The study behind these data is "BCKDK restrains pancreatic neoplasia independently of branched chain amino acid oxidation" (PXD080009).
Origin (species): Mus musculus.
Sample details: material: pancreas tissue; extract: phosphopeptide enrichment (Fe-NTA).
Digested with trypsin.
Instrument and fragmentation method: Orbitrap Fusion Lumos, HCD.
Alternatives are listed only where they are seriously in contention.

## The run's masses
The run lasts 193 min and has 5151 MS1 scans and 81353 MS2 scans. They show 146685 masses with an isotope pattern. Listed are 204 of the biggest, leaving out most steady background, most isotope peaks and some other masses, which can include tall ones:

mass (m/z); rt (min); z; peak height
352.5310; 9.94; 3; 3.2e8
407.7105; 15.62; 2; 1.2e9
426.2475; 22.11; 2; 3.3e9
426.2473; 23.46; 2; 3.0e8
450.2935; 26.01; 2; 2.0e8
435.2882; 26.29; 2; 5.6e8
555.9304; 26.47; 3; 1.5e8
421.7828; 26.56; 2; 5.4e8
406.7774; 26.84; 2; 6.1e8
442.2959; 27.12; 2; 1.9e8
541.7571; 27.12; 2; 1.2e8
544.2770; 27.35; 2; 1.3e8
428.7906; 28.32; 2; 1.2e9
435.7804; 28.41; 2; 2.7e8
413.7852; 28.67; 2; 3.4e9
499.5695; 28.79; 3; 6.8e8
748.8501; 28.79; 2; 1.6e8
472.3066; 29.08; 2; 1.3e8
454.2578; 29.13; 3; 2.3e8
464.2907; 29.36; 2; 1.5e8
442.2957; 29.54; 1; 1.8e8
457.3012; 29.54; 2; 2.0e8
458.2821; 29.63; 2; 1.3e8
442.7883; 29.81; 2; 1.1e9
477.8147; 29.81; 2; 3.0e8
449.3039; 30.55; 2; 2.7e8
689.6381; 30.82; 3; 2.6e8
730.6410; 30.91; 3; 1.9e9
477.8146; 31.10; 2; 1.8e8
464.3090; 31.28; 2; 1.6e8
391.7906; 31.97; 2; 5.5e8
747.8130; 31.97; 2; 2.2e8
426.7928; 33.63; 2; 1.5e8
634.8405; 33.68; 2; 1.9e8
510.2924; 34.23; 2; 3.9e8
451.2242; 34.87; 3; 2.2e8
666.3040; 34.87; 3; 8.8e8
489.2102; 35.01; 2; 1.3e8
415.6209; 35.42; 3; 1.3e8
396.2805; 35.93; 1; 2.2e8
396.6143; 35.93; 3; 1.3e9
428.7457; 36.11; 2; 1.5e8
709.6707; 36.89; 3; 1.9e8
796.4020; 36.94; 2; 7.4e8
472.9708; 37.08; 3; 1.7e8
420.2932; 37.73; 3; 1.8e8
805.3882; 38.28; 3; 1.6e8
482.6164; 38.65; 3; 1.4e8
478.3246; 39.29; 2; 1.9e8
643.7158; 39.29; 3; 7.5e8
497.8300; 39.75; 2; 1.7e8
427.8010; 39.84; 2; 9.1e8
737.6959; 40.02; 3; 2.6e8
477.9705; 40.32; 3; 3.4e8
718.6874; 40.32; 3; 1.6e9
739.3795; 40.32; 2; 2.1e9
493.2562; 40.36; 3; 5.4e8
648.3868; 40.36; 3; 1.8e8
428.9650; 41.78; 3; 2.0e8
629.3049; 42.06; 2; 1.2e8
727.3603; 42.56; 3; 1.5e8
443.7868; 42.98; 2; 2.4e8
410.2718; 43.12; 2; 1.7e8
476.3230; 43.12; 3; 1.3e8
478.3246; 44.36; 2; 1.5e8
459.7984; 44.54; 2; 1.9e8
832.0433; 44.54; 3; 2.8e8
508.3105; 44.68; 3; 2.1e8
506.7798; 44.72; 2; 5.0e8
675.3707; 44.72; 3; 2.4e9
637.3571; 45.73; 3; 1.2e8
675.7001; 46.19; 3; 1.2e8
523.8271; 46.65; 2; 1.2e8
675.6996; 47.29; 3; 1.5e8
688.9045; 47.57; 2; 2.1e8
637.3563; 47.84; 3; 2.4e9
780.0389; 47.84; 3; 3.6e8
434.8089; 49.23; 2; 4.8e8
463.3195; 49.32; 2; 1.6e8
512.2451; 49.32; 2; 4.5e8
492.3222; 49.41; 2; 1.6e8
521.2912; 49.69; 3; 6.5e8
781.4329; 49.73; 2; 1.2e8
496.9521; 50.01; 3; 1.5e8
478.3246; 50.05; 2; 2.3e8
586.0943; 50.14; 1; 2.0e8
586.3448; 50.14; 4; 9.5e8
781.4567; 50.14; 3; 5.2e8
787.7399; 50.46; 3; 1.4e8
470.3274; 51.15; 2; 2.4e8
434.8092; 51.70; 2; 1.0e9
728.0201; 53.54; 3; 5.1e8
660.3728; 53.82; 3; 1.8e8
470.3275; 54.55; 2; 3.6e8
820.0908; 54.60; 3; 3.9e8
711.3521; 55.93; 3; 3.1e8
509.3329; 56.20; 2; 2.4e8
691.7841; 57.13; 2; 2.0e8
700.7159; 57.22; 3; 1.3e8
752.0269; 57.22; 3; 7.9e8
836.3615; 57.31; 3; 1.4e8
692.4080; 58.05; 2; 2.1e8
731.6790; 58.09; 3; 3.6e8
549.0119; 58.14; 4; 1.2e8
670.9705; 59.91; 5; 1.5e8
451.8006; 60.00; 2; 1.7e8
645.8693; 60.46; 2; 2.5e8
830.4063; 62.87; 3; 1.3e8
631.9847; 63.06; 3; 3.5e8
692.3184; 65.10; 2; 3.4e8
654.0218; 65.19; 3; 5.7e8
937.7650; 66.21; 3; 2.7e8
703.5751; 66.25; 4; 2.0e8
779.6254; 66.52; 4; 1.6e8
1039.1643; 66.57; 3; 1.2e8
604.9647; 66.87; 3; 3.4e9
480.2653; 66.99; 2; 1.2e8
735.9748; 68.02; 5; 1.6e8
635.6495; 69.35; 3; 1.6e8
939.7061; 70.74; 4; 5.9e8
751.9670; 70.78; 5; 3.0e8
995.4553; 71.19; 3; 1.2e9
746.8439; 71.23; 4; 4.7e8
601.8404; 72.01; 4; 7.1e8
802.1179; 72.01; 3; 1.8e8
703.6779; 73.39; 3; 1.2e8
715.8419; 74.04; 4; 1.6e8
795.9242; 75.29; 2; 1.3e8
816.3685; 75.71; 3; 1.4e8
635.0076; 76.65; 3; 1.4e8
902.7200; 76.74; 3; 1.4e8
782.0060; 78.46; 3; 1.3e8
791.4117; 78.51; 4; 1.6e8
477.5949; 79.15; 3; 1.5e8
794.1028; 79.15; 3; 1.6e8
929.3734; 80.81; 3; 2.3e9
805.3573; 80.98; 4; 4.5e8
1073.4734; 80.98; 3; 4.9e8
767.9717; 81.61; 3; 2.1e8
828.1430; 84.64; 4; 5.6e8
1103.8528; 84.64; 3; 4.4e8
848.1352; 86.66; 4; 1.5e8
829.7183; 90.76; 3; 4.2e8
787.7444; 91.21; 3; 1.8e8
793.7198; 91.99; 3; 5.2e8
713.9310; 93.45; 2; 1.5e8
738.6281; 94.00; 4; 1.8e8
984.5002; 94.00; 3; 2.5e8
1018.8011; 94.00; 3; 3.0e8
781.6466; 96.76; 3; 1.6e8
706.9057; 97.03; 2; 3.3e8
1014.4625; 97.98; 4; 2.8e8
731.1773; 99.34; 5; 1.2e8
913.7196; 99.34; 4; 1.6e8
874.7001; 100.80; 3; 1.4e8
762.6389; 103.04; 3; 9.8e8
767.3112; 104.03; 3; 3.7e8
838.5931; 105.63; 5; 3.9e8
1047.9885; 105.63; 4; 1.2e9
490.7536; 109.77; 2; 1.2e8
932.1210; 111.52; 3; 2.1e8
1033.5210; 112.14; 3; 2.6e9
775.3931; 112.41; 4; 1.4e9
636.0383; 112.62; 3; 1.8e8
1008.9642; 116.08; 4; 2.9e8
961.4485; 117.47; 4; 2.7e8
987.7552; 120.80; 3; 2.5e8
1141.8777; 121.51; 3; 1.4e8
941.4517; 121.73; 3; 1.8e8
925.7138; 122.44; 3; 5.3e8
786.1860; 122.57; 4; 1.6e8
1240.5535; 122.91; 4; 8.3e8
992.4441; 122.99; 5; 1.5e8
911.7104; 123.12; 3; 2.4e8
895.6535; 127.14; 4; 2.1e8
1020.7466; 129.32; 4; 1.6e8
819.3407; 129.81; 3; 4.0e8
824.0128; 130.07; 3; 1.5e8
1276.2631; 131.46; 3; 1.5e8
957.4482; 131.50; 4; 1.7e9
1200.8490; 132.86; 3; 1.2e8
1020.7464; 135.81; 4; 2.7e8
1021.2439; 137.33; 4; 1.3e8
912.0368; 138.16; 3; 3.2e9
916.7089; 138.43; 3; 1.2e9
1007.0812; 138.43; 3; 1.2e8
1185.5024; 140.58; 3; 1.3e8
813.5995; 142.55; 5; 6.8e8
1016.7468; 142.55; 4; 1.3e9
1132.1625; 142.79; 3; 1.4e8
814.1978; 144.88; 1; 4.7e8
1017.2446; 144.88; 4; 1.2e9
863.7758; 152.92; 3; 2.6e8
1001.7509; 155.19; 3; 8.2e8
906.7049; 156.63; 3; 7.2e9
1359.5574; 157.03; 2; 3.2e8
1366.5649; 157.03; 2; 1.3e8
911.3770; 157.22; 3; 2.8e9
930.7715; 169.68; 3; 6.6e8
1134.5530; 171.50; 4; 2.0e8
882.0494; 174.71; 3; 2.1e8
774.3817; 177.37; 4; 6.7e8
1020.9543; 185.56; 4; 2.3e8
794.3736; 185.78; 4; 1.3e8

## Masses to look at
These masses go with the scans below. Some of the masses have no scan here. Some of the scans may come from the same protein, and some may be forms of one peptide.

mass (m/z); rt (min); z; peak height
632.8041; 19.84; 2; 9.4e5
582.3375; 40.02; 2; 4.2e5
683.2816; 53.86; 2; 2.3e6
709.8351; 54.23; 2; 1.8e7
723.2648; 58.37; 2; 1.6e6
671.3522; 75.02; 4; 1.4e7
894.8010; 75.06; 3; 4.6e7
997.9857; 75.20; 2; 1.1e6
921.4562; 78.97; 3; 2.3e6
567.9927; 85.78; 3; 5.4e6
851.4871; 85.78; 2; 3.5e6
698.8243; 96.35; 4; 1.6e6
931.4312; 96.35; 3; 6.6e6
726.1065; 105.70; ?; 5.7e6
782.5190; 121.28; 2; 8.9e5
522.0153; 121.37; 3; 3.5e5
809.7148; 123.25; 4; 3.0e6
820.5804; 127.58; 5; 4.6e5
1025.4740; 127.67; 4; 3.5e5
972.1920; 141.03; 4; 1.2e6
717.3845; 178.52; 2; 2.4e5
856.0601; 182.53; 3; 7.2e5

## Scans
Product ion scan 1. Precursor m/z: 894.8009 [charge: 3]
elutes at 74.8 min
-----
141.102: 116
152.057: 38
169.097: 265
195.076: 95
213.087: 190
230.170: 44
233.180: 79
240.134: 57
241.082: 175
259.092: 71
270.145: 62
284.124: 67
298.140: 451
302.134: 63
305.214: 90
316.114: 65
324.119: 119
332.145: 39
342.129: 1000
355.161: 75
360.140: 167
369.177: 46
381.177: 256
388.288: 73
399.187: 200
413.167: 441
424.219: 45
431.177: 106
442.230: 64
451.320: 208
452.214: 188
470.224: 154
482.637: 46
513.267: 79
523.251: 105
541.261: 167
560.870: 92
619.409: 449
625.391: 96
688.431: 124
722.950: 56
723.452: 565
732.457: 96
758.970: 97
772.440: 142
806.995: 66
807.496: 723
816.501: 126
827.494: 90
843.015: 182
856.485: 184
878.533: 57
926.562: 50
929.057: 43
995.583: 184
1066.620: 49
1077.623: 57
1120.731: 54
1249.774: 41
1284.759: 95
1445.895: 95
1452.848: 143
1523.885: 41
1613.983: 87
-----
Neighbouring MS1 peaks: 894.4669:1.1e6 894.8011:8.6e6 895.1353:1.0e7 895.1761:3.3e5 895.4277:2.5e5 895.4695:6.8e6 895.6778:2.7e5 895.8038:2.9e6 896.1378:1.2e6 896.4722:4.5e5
Sequence: [+42.0106]-SETAPAETAAPAPVEK[+304.2071]S[+79.9663]PAK[+304.2071], probability 0.99
Source protein: Histone H1.5 (H1-5, P43276)
Fragment assignments: 451.320 = y1, 619.409 = y3, 772.440 = y8^2, 856.485 = y10^2, 259.092 = b2, 360.140 = b3, 431.177 = b4, 688.431 = y4-H3PO4, 1120.731 = y5-H3PO4, 560.870 = y5-H3PO4^2, 1249.774 = y6-H3PO4, 625.391 = y6-H3PO4^2, 1445.895 = y8-H3PO4, 723.452 = y8-H3PO4^2, 758.970 = y9-H3PO4^2, 1613.983 = y10-H3PO4, 807.496 = y10-H3PO4^2, 843.015 = y11-H3PO4^2, 878.533 = y12-H3PO4^2, 929.057 = y13-H3PO4^2, 1077.623 = y16-H3PO4^2, 241.082 = b2-H2O, 342.129 = b3-H2O, 413.167 = b4-H2O, 332.145 = a3, 141.102 = int(AP-CO), 169.097 = int(AP), 240.134 = int(APA), 270.145 = int(TAP), 284.124 = int(ETA-H2O), 298.140 = int(PAE), 302.134 = int(ETA), 369.177 = int(APAE), 399.187 = int(ETAP), 470.224 = int(PAETA), 541.261 = int(PAETAA), 926.562 = int(PAPVEK[+304.2071]), 305.214 = tag ion

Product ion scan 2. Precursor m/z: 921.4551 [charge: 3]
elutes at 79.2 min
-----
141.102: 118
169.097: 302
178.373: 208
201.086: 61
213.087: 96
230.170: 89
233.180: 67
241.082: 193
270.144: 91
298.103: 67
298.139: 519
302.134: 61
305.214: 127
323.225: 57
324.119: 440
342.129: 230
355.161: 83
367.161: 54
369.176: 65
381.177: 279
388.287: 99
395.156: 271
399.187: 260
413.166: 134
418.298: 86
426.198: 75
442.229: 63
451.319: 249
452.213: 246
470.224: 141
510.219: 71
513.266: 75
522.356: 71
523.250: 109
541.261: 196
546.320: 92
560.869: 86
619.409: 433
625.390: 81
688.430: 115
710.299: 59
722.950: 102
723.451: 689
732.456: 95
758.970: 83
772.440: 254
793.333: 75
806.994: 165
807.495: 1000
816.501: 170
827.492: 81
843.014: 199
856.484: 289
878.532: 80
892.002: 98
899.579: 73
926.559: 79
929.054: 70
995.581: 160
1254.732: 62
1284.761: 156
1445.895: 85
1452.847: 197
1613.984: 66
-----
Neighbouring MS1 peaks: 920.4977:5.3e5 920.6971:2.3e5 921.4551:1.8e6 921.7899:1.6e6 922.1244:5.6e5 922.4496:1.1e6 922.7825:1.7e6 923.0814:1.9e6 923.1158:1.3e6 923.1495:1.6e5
Compared with scan 1, the neutral mass is about 79.96 Da heavier. Shared peaks include scan 1's y1, y3, y8^2 and y10^2.
Sequence: [+42.0106]-S[+79.9663]ETAPAETAAPAPVEK[+304.2071]S[+79.9663]PAK[+304.2071], probability 0.60; else [+42.0106]-SET[+79.9663]APAETAAPAPVEK[+304.2071]S[+79.9663]PAK[+304.2071], probability 0.40
These differ only in where the modification sits.
Source protein: Histone H1.5 (H1-5, P43276)
Fragment assignments for the first candidate: 451.319 = y1, 522.356 = y2, 619.409 = y3, 772.440 = y8^2, 856.484 = y10^2, 892.002 = y11^2, 688.430 = y4-H3PO4, 560.869 = y5-H3PO4^2, 625.390 = y6-H3PO4^2, 1445.895 = y8-H3PO4, 723.451 = y8-H3PO4^2, 758.970 = y9-H3PO4^2, 1613.984 = y10-H3PO4, 807.495 = y10-H3PO4^2, 843.014 = y11-H3PO4^2, 878.532 = y12-H3PO4^2, 929.054 = y13-H3PO4^2, 241.082 = b2-H3PO4, 342.129 = b3-H3PO4, 413.166 = b4-H3PO4, 510.219 = b5-H3PO4, 710.299 = b7-H3PO4, 141.102 = int(AP-CO), 169.097 = int(AP), 201.086 = int(AE), 270.144 = int(TAP), 298.139 = int(PAE), 302.134 = int(ETA), 369.176 = int(APAE), 399.187 = int(ETAP), 470.224 = int(PAETA), 541.261 = int(PAETAA), 926.559 = int(PAPVEK[+304.2071]), 305.214 = tag ion

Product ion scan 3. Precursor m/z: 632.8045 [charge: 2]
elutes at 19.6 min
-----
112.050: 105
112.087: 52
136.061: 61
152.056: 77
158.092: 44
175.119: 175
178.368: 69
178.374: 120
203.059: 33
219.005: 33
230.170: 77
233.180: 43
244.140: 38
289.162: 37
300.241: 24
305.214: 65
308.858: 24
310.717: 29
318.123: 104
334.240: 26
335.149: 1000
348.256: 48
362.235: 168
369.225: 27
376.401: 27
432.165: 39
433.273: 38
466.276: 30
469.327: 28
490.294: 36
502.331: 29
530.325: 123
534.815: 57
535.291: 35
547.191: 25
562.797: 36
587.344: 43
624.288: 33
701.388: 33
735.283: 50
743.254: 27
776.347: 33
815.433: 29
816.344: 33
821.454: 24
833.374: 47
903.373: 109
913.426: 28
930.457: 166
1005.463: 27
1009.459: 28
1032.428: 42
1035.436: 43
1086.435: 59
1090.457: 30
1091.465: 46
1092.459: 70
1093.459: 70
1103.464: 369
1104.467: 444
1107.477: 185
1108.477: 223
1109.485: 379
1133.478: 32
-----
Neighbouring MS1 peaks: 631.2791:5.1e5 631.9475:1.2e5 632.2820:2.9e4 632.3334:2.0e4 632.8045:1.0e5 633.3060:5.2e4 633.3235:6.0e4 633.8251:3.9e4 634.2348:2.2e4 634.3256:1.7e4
Sequence: [+304.2071]-GPAGNNDC[+57.0215]R, probability 0.99
Source protein: Serine/arginine-rich splicing factor 1 (Srsf1, Q6PDM2)
Fragment assignments: 175.119 = y1, 335.149 = y2, 735.283 = y6, 903.373 = y8, 362.235 = b1, 530.325 = b3, 587.344 = b4, 701.388 = b5, 815.433 = b6, 930.457 = b7, 158.092 = y1-NH3, 318.123 = y2-NH3, 432.165 = y3-H2O, 547.191 = y4-NH3, 913.426 = b7-NH3, 334.240 = a1, 502.331 = a3, 624.288 = p-NH3^2, 112.087 = imm(R-NH3), 305.214 = tag ion

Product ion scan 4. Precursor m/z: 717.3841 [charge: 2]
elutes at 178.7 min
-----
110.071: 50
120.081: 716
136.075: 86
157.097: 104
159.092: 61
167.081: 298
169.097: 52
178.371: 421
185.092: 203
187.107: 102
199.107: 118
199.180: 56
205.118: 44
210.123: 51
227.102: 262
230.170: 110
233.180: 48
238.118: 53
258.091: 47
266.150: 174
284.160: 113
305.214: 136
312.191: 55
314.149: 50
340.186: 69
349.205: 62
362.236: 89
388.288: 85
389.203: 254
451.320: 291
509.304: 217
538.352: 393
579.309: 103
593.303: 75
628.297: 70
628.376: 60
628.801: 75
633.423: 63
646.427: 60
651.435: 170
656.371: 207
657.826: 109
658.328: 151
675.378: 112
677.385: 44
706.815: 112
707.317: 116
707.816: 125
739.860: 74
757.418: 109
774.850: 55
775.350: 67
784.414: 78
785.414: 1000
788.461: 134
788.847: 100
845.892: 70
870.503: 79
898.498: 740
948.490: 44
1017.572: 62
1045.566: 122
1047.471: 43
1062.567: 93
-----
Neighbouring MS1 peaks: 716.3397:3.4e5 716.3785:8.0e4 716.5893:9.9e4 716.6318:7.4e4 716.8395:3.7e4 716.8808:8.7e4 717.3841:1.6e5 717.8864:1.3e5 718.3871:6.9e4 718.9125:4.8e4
Sequence: [+304.2071]-GFFELFPSVS, probability 0.99
Source protein: Aspartyl aminopeptidase (Dnpep, Q9Z2W0)
Fragment assignments: 205.118 = y2, 389.203 = y4, 362.236 = b1, 509.304 = b2, 656.371 = b3, 785.414 = b4, 898.498 = b5, 1045.566 = b6, 187.107 = y2-H2O, 628.376 = a3, 757.418 = a4, 870.503 = a5, 1017.572 = a6, 266.150 = int(PSV-H2O), 284.160 = int(PSV), 120.081 = imm(F), 305.214 = tag ion

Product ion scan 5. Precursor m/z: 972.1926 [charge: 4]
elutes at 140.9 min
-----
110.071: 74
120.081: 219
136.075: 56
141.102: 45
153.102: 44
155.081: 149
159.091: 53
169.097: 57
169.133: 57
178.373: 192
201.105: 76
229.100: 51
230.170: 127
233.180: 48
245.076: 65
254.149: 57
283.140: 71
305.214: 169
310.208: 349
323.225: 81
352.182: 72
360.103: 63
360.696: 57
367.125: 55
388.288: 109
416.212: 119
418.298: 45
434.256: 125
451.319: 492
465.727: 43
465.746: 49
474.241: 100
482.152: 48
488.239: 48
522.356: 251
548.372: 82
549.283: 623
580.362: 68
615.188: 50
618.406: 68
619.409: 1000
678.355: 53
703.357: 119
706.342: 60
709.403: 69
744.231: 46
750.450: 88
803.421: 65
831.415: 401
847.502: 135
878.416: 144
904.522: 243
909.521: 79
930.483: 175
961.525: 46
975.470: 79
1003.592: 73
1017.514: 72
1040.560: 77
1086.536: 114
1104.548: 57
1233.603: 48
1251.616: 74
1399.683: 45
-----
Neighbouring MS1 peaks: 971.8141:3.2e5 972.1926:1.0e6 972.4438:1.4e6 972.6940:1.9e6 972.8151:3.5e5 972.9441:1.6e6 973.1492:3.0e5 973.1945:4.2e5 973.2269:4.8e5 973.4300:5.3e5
Sequence: [+304.2071]-EDPGQVSSFFNS[+79.9663]EEAESGEDEDIVGPMPAK[+304.2071], probability 0.50; else [+304.2071]-EDPGQVSSFFNSEEAES[+79.9663]GEDEDIVGPMPAK[+304.2071], probability 0.45
These differ only in where the modification sits.
Source protein: GPALPP motifs-containing protein 1 (Gpalpp1, Q69ZC8)
Fragment assignments for the first candidate: 451.319 = y1, 522.356 = y2, 619.409 = y3, 310.208 = y3^2, 750.450 = y4, 847.502 = y5, 904.522 = y6, 1003.592 = y7, 434.256 = b1, 549.283 = b2, 703.357 = b4, 831.415 = b5, 930.483 = b6, 1017.514 = b7, 1104.548 = b8, 1251.616 = b9, 1086.536 = b8-H2O, 1233.603 = b9-H2O, 803.421 = a5, 141.102 = int(PA-CO), 155.081 = int(PG), 169.097 = int(PA), 201.105 = int(PM-CO), 229.100 = int(PM), 245.076 = int(ED), 254.149 = int(VGP), 283.140 = int(PGQ), 360.103 = int(DED), 120.081 = imm(F), 305.214 = tag ion

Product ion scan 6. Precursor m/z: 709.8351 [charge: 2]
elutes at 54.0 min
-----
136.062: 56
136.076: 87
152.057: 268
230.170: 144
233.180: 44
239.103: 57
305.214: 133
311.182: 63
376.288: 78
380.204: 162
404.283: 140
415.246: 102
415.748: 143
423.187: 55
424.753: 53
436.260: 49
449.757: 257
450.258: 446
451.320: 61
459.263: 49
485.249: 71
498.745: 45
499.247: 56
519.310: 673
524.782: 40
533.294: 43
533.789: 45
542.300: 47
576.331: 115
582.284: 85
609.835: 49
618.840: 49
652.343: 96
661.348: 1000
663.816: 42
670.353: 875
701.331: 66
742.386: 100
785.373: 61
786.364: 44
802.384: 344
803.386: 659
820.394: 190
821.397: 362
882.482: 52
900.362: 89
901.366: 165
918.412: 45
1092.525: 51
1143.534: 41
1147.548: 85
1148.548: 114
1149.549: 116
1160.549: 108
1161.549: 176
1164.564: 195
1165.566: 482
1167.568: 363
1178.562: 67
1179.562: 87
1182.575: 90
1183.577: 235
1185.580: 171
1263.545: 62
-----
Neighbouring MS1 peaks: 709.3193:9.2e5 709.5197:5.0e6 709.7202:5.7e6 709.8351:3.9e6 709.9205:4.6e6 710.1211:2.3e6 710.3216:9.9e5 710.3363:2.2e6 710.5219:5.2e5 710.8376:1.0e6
Sequence: [+304.2071]-VDGPRS[+79.9663]PSYG, probability 0.99
Source protein: Serine/arginine-rich splicing factor 1 (Srsf1, Q6PDM2)
Fragment assignments: 239.103 = y2, 423.187 = y4, 900.362 = y8, 404.283 = b1, 519.310 = b2, 576.331 = b3, 415.246 = b5^2, 498.745 = b6^2, 802.384 = y8-H3PO4, 449.757 = b6-H3PO4^2, 376.288 = a1, 311.182 = int(GPR), 136.076 = imm(Y), 305.214 = tag ion, 499.247 = b6^2 isotope

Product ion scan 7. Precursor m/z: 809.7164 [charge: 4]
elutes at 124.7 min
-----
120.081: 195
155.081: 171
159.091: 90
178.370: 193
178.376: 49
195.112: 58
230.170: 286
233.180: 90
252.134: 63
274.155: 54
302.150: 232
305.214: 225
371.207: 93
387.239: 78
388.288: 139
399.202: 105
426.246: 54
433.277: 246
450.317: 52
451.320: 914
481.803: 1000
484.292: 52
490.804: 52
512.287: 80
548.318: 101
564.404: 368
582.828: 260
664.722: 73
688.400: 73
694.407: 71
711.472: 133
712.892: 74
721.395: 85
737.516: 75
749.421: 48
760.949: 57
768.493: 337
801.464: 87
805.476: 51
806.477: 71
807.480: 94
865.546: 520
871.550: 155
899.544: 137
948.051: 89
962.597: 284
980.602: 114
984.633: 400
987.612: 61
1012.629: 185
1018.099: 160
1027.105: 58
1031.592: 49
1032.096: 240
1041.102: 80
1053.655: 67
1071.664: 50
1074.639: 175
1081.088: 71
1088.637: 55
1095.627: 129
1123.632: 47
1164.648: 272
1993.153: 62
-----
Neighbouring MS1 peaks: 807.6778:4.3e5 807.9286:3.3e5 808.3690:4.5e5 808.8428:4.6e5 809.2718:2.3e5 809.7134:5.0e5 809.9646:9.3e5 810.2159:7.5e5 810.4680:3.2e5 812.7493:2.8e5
Sequence: [+304.2071]-K[+304.2071]QDDS[+79.9663]PPRPIIGPALPPGFIK[+304.2071], probability 0.99
Source protein: GPALPP motifs-containing protein 1 (Gpalpp1, Q69ZC8)
Fragment assignments: 451.320 = y1, 564.404 = y2, 711.472 = y3, 768.493 = y4, 865.546 = y5, 433.277 = y5^2, 962.597 = y6, 481.803 = y6^2, 987.612 = y16^2, 737.516 = b1, 980.602 = b3, 490.804 = b3^2, 1095.627 = b4, 548.318 = b4^2, 1081.088 = b14^2, 1164.648 = b5-H3PO4, 582.828 = b5-H3PO4^2, 948.051 = b12-H3PO4^2, 1032.096 = b14-H3PO4^2, 1088.637 = b15-H3PO4^2, 155.081 = int(GP), 195.112 = int(PP), 252.134 = int(PPG), 302.150 = int(PGF), 399.202 = int(PPGF), 512.287 = int(PPGFI), 120.081 = imm(F), 305.214 = tag ion

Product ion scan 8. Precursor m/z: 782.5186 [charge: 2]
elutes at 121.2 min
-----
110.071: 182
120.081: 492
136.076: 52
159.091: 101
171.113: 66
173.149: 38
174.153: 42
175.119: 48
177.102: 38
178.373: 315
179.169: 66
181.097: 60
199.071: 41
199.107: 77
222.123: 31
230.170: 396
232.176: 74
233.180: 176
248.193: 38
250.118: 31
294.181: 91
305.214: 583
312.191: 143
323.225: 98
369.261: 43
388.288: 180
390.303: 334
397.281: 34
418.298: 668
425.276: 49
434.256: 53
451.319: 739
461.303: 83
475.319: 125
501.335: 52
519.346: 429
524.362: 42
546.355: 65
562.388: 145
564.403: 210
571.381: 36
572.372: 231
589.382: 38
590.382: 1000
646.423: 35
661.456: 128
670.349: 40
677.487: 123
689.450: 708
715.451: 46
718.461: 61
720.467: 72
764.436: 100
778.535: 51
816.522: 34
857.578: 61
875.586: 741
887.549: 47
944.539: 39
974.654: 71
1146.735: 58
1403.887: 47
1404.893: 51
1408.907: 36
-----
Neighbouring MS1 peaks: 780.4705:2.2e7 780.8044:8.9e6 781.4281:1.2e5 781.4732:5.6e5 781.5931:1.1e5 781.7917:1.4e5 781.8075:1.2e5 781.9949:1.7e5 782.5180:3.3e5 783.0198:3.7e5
Sequence: [+304.2071]-ITAVPTLLK[+304.2071], probability 0.99
Source protein: Thioredoxin domain-containing protein 17 (Txndc17, Q9CQM5)
Fragment assignments: 451.319 = y1, 564.403 = y2, 677.487 = y3, 778.535 = y4, 875.586 = y5, 974.654 = y6, 1146.735 = y8, 418.298 = b1, 519.346 = b2, 590.382 = b3, 689.450 = b4, 887.549 = b6, 857.578 = y5-H2O, 501.335 = b2-H2O, 572.372 = b3-H2O, 390.303 = a1, 562.388 = a3, 661.456 = a4, 171.113 = int(AV), 181.097 = int(PT-H2O), 199.107 = int(PT), 294.181 = int(PTL-H2O), 312.191 = int(PTL), 425.276 = int(PTLL), 305.214 = tag ion

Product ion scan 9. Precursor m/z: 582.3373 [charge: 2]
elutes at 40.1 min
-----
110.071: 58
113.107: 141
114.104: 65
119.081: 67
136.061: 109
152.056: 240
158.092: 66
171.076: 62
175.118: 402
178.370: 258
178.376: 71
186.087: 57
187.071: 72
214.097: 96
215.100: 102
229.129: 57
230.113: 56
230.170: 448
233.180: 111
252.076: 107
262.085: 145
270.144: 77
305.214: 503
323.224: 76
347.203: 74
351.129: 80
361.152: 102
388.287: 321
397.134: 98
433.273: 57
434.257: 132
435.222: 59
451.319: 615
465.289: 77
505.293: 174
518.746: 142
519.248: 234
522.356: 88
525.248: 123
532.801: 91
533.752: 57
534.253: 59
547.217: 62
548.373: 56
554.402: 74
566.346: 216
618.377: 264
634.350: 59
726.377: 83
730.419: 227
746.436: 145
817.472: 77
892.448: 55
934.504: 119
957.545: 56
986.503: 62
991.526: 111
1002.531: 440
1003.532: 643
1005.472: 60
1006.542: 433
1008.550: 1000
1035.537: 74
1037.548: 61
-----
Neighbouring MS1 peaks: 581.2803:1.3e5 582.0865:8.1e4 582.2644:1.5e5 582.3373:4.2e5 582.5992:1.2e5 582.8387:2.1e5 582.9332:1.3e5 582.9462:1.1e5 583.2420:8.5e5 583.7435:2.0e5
Sequence: [+304.2071]-EAIQATAR, probability 0.99
Source protein: Aspartyl aminopeptidase (Dnpep, Q9Z2W0)
Fragment assignments: 175.118 = y1, 347.203 = y3, 730.419 = y7, 434.257 = b1, 505.293 = b2, 618.377 = b3, 746.436 = b4, 817.472 = b5, 158.092 = y1-NH3, 229.129 = y2-NH3, 305.214 = tag ion

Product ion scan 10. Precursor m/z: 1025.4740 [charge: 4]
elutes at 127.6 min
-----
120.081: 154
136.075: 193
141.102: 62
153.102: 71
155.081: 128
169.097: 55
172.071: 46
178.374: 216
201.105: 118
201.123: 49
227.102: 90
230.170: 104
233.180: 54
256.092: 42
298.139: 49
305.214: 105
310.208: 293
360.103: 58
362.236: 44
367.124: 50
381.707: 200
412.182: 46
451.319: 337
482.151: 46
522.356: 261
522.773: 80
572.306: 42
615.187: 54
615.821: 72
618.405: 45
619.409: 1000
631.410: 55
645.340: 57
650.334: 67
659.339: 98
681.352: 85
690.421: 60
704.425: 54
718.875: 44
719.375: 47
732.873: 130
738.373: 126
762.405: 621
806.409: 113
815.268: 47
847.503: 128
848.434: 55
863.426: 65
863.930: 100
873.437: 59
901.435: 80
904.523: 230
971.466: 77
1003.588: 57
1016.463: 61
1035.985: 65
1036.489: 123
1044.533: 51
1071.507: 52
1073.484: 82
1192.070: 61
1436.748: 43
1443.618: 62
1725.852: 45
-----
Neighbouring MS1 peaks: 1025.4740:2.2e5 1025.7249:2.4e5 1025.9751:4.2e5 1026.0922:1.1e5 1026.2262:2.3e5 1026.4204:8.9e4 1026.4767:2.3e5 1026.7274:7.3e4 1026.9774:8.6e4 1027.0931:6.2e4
Sequence: [+304.2071]-GREDPGQVSSFFNSEEAES[+79.9663]GEDEDIVGPMPAK[+304.2071], probability 0.99
Source protein: GPALPP motifs-containing protein 1 (Gpalpp1, Q69ZC8)
Fragment assignments: 451.319 = y1, 522.356 = y2, 619.409 = y3, 310.208 = y3^2, 847.503 = y5, 904.523 = y6, 1003.588 = y7, 362.236 = b1, 762.405 = b4, 381.707 = b4^2, 1044.533 = b7, 522.773 = b7^2, 572.306 = b8^2, 615.821 = b9^2, 659.339 = b10^2, 732.873 = b11^2, 806.409 = b12^2, 1725.852 = b13, 863.426 = b13^2, 971.466 = b15^2, 1035.985 = b16^2, 1071.507 = b17^2, 650.334 = b10-H2O^2, 141.102 = int(PA-CO), 155.081 = int(PG), 169.097 = int(PA), 360.103 = int(DED), 120.081 = imm(F), 305.214 = tag ion, 863.930 = b13^2 isotope, 1036.489 = b16^2 isotope

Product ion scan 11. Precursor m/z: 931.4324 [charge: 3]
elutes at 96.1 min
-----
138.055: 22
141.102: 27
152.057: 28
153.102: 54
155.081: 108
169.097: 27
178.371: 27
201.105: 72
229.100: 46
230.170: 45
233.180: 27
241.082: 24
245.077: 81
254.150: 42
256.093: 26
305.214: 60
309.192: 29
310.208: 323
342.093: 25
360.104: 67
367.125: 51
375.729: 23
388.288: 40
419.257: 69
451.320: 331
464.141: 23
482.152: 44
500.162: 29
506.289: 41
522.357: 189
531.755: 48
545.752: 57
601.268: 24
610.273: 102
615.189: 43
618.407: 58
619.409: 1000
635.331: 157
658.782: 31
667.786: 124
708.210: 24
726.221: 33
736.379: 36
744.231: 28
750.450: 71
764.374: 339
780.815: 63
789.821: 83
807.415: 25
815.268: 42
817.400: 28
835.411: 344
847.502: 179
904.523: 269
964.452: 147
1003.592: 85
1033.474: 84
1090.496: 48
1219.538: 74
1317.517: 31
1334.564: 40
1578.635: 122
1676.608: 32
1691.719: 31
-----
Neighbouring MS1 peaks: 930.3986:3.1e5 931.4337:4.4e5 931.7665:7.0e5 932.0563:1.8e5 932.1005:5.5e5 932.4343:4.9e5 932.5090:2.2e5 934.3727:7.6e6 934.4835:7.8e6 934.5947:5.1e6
Relative to scan 10, this peptide measures about 1306.59 Da lighter. Shared peaks include scan 10's y1, y2, y3, y3^2, y5, y6 and y7. Shifted by that mass: that scan's b13 to 419.257 (b1 here).
Sequence: [+304.2071]-NSEEAES[+79.9663]GEDEDIVGPMPAK[+304.2071], probability 0.99
Source protein: GPALPP motifs-containing protein 1 (Gpalpp1, Q69ZC8)
Fragment assignments: 451.320 = y1, 522.357 = y2, 619.409 = y3, 310.208 = y3^2, 750.450 = y4, 375.729 = y4^2, 847.502 = y5, 904.523 = y6, 1003.592 = y7, 419.257 = b1, 506.289 = b2, 635.331 = b3, 764.374 = b4, 835.411 = b5, 964.452 = b6, 1317.517 = b9, 1676.608 = b12, 817.400 = b5-H2O, 1033.474 = b7-H3PO4, 1090.496 = b8-H3PO4, 1219.538 = b9-H3PO4, 1334.564 = b10-H3PO4, 1578.635 = b12-H3PO4, 1691.719 = b13-H3PO4, 736.379 = a4, 807.415 = a5, 141.102 = int(PA-CO), 155.081 = int(GP), 169.097 = int(PA), 201.105 = int(PM-CO), 229.100 = int(PM), 245.077 = int(ED), 254.150 = int(VGP), 342.093 = int(DED-H2O), 360.104 = int(DED), 305.214 = tag ion

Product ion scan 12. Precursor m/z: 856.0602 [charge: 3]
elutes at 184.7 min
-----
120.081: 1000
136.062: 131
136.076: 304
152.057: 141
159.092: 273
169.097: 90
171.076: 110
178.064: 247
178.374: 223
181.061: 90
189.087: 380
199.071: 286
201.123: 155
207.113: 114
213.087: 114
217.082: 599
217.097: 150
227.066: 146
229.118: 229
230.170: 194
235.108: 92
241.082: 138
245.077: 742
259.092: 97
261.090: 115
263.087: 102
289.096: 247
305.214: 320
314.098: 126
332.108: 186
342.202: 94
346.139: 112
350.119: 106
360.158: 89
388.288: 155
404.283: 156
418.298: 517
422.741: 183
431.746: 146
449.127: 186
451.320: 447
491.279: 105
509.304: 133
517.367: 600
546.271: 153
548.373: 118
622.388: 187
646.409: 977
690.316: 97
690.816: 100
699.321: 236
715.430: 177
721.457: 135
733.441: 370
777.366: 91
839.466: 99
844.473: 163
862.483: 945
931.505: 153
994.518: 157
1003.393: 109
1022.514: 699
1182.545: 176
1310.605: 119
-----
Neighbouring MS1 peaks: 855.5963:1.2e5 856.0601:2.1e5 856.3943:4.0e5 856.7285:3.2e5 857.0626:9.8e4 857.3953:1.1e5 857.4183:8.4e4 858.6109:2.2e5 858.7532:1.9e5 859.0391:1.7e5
Sequence: [+304.2071]-LVESEC[+57.0215]C[+57.0215]QSSLVEMIFSED, probability 0.99
Source protein: Thioredoxin domain-containing protein 17 (Txndc17, Q9CQM5)
Fragment assignments: 263.087 = y2, 350.119 = y3, 418.298 = b1, 517.367 = b2, 646.409 = b3, 733.441 = b4, 862.483 = b5, 1022.514 = b6, 1182.545 = b7, 1310.605 = b8, 245.077 = y2-H2O, 332.108 = y3-H2O, 715.430 = b4-H2O, 844.473 = b5-H2O, 994.518 = a6, 189.087 = int(ES-CO), 199.071 = int(ES-H2O), 201.123 = int(SL), 207.113 = int(FS-CO), 217.082 = int(ES), 217.097 = int(FS-H2O), 229.118 = int(VE), 235.108 = int(FS), 261.090 = int(EM), 289.096 = int(C[+57.0215]Q), 342.202 = int(LVE), 360.158 = int(VEM), 449.127 = int(C[+57.0215]C[+57.0215]Q), 120.081 = imm(F), 305.214 = tag ion

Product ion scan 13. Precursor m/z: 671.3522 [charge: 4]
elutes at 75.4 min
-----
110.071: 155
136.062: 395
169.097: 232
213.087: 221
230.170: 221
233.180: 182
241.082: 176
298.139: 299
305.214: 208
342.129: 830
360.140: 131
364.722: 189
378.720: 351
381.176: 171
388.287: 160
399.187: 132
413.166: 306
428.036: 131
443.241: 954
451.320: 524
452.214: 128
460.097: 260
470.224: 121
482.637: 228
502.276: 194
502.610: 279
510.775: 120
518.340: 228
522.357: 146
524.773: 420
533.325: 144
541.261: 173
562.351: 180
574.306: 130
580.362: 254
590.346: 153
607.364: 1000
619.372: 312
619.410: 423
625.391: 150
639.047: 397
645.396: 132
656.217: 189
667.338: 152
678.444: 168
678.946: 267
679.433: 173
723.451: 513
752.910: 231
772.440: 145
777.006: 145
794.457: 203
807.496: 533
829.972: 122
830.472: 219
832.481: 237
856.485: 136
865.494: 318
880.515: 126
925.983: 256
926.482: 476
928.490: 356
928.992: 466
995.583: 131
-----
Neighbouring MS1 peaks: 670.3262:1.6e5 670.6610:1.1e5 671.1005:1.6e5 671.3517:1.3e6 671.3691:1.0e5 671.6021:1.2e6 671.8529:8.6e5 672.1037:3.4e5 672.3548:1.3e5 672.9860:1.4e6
Same neutral mass as scan 1, at another charge. Recurring here: that scan's b3, y1, y3, y8^2 and y10^2.
Sequence: [+42.0106]-SETAPAETAAPAPVEK[+304.2071]S[+79.9663]PAK[+304.2071], probability 0.90
Source protein: Histone H1.5 (H1-5, P43276)
Fragment assignments: 451.320 = y1, 522.357 = y2, 619.410 = y3, 772.440 = y8^2, 856.485 = y10^2, 360.140 = b3, 625.391 = y6-H3PO4^2, 723.451 = y8-H3PO4^2, 807.496 = y10-H3PO4^2, 241.082 = b2-H2O, 342.129 = b3-H2O, 413.166 = b4-H2O, 298.139 = int(PAE), 399.187 = int(ETAP), 470.224 = int(PAETA), 541.261 = int(PAETAA), 305.214 = tag ion

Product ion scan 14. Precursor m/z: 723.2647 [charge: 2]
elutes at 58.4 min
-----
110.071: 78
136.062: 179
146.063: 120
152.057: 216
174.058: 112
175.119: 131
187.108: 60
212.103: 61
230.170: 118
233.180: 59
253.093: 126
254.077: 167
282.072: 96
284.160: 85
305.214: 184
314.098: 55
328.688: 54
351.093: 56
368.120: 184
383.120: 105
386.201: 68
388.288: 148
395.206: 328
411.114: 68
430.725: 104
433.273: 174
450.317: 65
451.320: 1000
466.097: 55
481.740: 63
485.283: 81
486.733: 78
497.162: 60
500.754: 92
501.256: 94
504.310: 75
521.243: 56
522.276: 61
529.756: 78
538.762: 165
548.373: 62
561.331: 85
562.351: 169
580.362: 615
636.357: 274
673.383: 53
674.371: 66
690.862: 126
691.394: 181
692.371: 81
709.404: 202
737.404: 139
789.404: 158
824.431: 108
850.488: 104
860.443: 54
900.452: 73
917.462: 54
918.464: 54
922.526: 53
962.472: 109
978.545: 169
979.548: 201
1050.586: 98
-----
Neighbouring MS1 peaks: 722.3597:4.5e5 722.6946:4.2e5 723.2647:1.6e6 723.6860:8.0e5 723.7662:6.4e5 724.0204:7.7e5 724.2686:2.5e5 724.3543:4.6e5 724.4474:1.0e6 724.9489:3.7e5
Sequence: [+42.0106]-MNS[+79.9663]S[+79.9663]DEEK[+304.2071], probability 0.99
Source protein: Shootin-1 (Shtn1, Q8K2Q9)
Fragment assignments: 451.320 = y1, 580.362 = y2, 709.404 = y3, 824.431 = y4, 174.058 = b1, 562.351 = y2-H2O, 691.394 = y3-H2O, 692.371 = y3-NH3, 146.063 = a1, 305.214 = tag ion

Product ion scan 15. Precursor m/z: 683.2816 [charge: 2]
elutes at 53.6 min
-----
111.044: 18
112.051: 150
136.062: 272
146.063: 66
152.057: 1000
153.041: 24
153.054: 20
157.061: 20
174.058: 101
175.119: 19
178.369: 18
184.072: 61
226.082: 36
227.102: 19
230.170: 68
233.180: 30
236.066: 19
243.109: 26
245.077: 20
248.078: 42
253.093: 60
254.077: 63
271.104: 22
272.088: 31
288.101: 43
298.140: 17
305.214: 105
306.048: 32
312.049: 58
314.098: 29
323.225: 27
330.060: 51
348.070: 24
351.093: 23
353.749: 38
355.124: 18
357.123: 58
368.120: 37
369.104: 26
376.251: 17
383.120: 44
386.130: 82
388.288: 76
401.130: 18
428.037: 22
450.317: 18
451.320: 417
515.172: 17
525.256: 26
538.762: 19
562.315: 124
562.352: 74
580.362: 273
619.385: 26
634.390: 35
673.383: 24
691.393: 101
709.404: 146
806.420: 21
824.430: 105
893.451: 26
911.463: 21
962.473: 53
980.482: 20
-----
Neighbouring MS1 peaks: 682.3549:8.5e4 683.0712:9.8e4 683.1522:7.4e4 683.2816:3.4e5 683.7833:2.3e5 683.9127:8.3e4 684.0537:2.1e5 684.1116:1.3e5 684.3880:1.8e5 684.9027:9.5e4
Against scan 14, this peptide measures about 79.97 Da lighter. Recurring here: that scan's b1, y1, y2, y3 and y4.
Sequence: [+42.0106]-MNS[+79.9663]SDEEK[+304.2071], probability 0.95
Source protein: Shootin-1 (Shtn1, Q8K2Q9)
Fragment assignments: 451.320 = y1, 580.362 = y2, 709.404 = y3, 824.430 = y4, 911.463 = y5, 174.058 = b1, 288.101 = b2, 562.352 = y2-H2O, 691.393 = y3-H2O, 806.420 = y4-H2O, 893.451 = y5-H2O, 980.482 = y6-H3PO4, 357.123 = b3-H3PO4, 146.063 = a1, 305.214 = tag ion

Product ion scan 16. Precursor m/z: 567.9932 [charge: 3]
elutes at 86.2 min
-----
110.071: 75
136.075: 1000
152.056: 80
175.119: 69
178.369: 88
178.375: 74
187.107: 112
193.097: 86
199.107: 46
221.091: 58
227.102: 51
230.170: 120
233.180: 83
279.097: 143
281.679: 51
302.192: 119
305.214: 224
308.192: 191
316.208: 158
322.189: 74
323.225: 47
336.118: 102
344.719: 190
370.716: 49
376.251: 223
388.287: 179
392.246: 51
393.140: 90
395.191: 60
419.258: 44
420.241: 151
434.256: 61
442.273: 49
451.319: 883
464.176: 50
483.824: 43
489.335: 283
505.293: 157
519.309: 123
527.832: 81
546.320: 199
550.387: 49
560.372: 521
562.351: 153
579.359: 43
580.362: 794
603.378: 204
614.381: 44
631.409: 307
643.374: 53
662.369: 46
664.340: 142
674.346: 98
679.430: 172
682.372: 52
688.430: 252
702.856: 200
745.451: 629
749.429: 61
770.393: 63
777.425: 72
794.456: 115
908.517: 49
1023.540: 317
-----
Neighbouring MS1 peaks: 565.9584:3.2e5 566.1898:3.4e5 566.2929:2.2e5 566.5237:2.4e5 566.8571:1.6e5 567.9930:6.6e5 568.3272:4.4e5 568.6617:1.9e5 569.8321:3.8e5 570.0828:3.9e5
Sequence: [+304.2071]-ALAAGGYDVEK[+304.2071], probability 0.99
Source protein: Histone H1.5 (H1-5, P43276)
Fragment assignments: 451.319 = y1, 580.362 = y2, 679.430 = y3, 794.456 = y4, 376.251 = b1, 489.335 = b2, 560.372 = b3, 631.409 = b4, 688.430 = b5, 745.451 = b6, 908.517 = b7, 1023.540 = b8, 562.351 = y2-H2O, 281.679 = y2-H2O^2, 777.425 = y4-NH3, 193.097 = int(GY-CO), 221.091 = int(GY), 279.097 = int(YD), 336.118 = int(GYD), 393.140 = int(GGYD), 136.075 = imm(Y), 305.214 = tag ion

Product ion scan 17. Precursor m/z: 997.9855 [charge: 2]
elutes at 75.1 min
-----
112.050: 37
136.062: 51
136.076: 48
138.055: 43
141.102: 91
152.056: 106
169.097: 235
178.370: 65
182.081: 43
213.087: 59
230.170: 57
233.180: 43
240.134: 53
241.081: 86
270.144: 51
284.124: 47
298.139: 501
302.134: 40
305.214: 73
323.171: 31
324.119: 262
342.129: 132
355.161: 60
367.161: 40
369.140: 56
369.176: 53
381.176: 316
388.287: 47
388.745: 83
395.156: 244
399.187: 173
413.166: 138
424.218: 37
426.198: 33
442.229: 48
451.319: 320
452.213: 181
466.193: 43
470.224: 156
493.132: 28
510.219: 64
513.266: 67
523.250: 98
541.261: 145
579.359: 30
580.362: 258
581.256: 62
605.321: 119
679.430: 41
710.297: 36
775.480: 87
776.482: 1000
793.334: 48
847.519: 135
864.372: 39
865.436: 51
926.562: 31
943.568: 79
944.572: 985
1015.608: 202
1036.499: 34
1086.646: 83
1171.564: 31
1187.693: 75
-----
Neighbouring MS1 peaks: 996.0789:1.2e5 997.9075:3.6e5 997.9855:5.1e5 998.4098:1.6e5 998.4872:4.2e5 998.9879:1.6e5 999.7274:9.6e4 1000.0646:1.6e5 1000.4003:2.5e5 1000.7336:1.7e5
Sequence: [+42.0106]-S[+79.9663]ETAPAETAAPAPVEK[+304.2071], probability 0.65; else [+42.0106]-SET[+79.9663]APAETAAPAPVEK[+304.2071], probability 0.30
These differ only in where the modification sits.
Source protein: Histone H1.5 (H1-5, P43276)
Fragment assignments for the first candidate: 451.319 = y1, 580.362 = y2, 679.430 = y3, 776.482 = y4, 847.519 = y5, 944.572 = y6, 1015.608 = y7, 1086.646 = y8, 1187.693 = y9, 926.562 = y6-H2O, 241.081 = b2-H3PO4, 342.129 = b3-H3PO4, 413.166 = b4-H3PO4, 493.132 = b4-H2O, 510.219 = b5-H3PO4, 581.256 = b6-H3PO4, 710.297 = b7-H3PO4, 141.102 = int(AP-CO), 169.097 = int(AP), 240.134 = int(APA), 270.144 = int(TAP), 284.124 = int(ETA-H2O), 298.139 = int(PAE), 302.134 = int(ETA), 369.176 = int(APAE), 399.187 = int(ETAP), 470.224 = int(PAETA), 541.261 = int(PAETAA), 305.214 = tag ion

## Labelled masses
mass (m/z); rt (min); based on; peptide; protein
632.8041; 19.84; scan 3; [+304.2071]-GPAGNNDC[+57.0215]R; Srsf1
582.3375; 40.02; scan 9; [+304.2071]-EAIQATAR; Dnpep
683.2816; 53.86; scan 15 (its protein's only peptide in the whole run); [+42.0106]-MNS[+79.9663]SDEEK[+304.2071]; Shtn1 (rests on one peptide)
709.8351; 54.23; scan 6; [+304.2071]-VDGPRS[+79.9663]PSYG; Srsf1
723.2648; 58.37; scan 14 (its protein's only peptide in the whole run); [+42.0106]-MNS[+79.9663]S[+79.9663]DEEK[+304.2071]; Shtn1 (rests on one peptide)
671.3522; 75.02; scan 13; [+42.0106]-SETAPAETAAPAPVEK[+304.2071]S[+79.9663]PAK[+304.2071]; H1-5
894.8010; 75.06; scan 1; [+42.0106]-SETAPAETAAPAPVEK[+304.2071]S[+79.9663]PAK[+304.2071]; H1-5
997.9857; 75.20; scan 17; [+42.0106]-S[+79.9663]ETAPAETAAPAPVEK[+304.2071] (site uncertain); H1-5
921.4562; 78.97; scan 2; [+42.0106]-S[+79.9663]ETAPAETAAPAPVEK[+304.2071]S[+79.9663]PAK[+304.2071] (site uncertain); H1-5
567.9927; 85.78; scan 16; [+304.2071]-ALAAGGYDVEK[+304.2071]; H1-5
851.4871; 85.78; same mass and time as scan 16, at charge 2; [+304.2071]-ALAAGGYDVEK[+304.2071]; H1-5
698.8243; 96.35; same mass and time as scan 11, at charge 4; [+304.2071]-NSEEAES[+79.9663]GEDEDIVGPMPAK[+304.2071]; Gpalpp1
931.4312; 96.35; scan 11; [+304.2071]-NSEEAES[+79.9663]GEDEDIVGPMPAK[+304.2071]; Gpalpp1
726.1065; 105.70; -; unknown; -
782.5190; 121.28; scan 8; [+304.2071]-ITAVPTLLK[+304.2071]; Txndc17
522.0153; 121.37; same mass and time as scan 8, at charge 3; [+304.2071]-ITAVPTLLK[+304.2071]; Txndc17
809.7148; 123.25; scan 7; [+304.2071]-K[+304.2071]QDDS[+79.9663]PPRPIIGPALPPGFIK[+304.2071]; Gpalpp1
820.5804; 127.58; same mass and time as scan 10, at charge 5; [+304.2071]-GREDPGQVSSFFNSEEAES[+79.9663]GEDEDIVGPMPAK[+304.2071]; Gpalpp1
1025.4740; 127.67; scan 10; [+304.2071]-GREDPGQVSSFFNSEEAES[+79.9663]GEDEDIVGPMPAK[+304.2071]; Gpalpp1
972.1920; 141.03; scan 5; [+304.2071]-EDPGQVSSFFNS[+79.9663]EEAESGEDEDIVGPMPAK[+304.2071] (site uncertain); Gpalpp1
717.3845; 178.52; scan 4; [+304.2071]-GFFELFPSVS; Dnpep
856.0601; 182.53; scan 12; [+304.2071]-LVESEC[+57.0215]C[+57.0215]QSSLVEMIFSED; Txndc17

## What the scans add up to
- Scans 1, 2, 13, 16 and 17: 3 peptides of Histone H1.5 (H1-5, P43276). These scans cover residues 2-21 and 65-75 of its 223 residues.
- Scans 3 and 6: 2 peptides of Serine/arginine-rich splicing factor 1 (Srsf1, Q6PDM2). These scans cover residues 9-17 and 194-203 of its 248 residues.
- Scans 4 and 9: 2 peptides of Aspartyl aminopeptidase (Dnpep, Q9Z2W0). These scans cover residues 10-17 and 458-467 of its 473 residues.
- Scans 5, 7, 10 and 11: 4 peptides of GPALPP motifs-containing protein 1 (Gpalpp1, Q69ZC8). These scans cover residues 100-120 and 128-159 of its 346 residues.
- Scans 8 and 12: 2 peptides of Thioredoxin domain-containing protein 17 (Txndc17, Q9CQM5). These scans cover residues 90-98 and 105-123 of its 123 residues.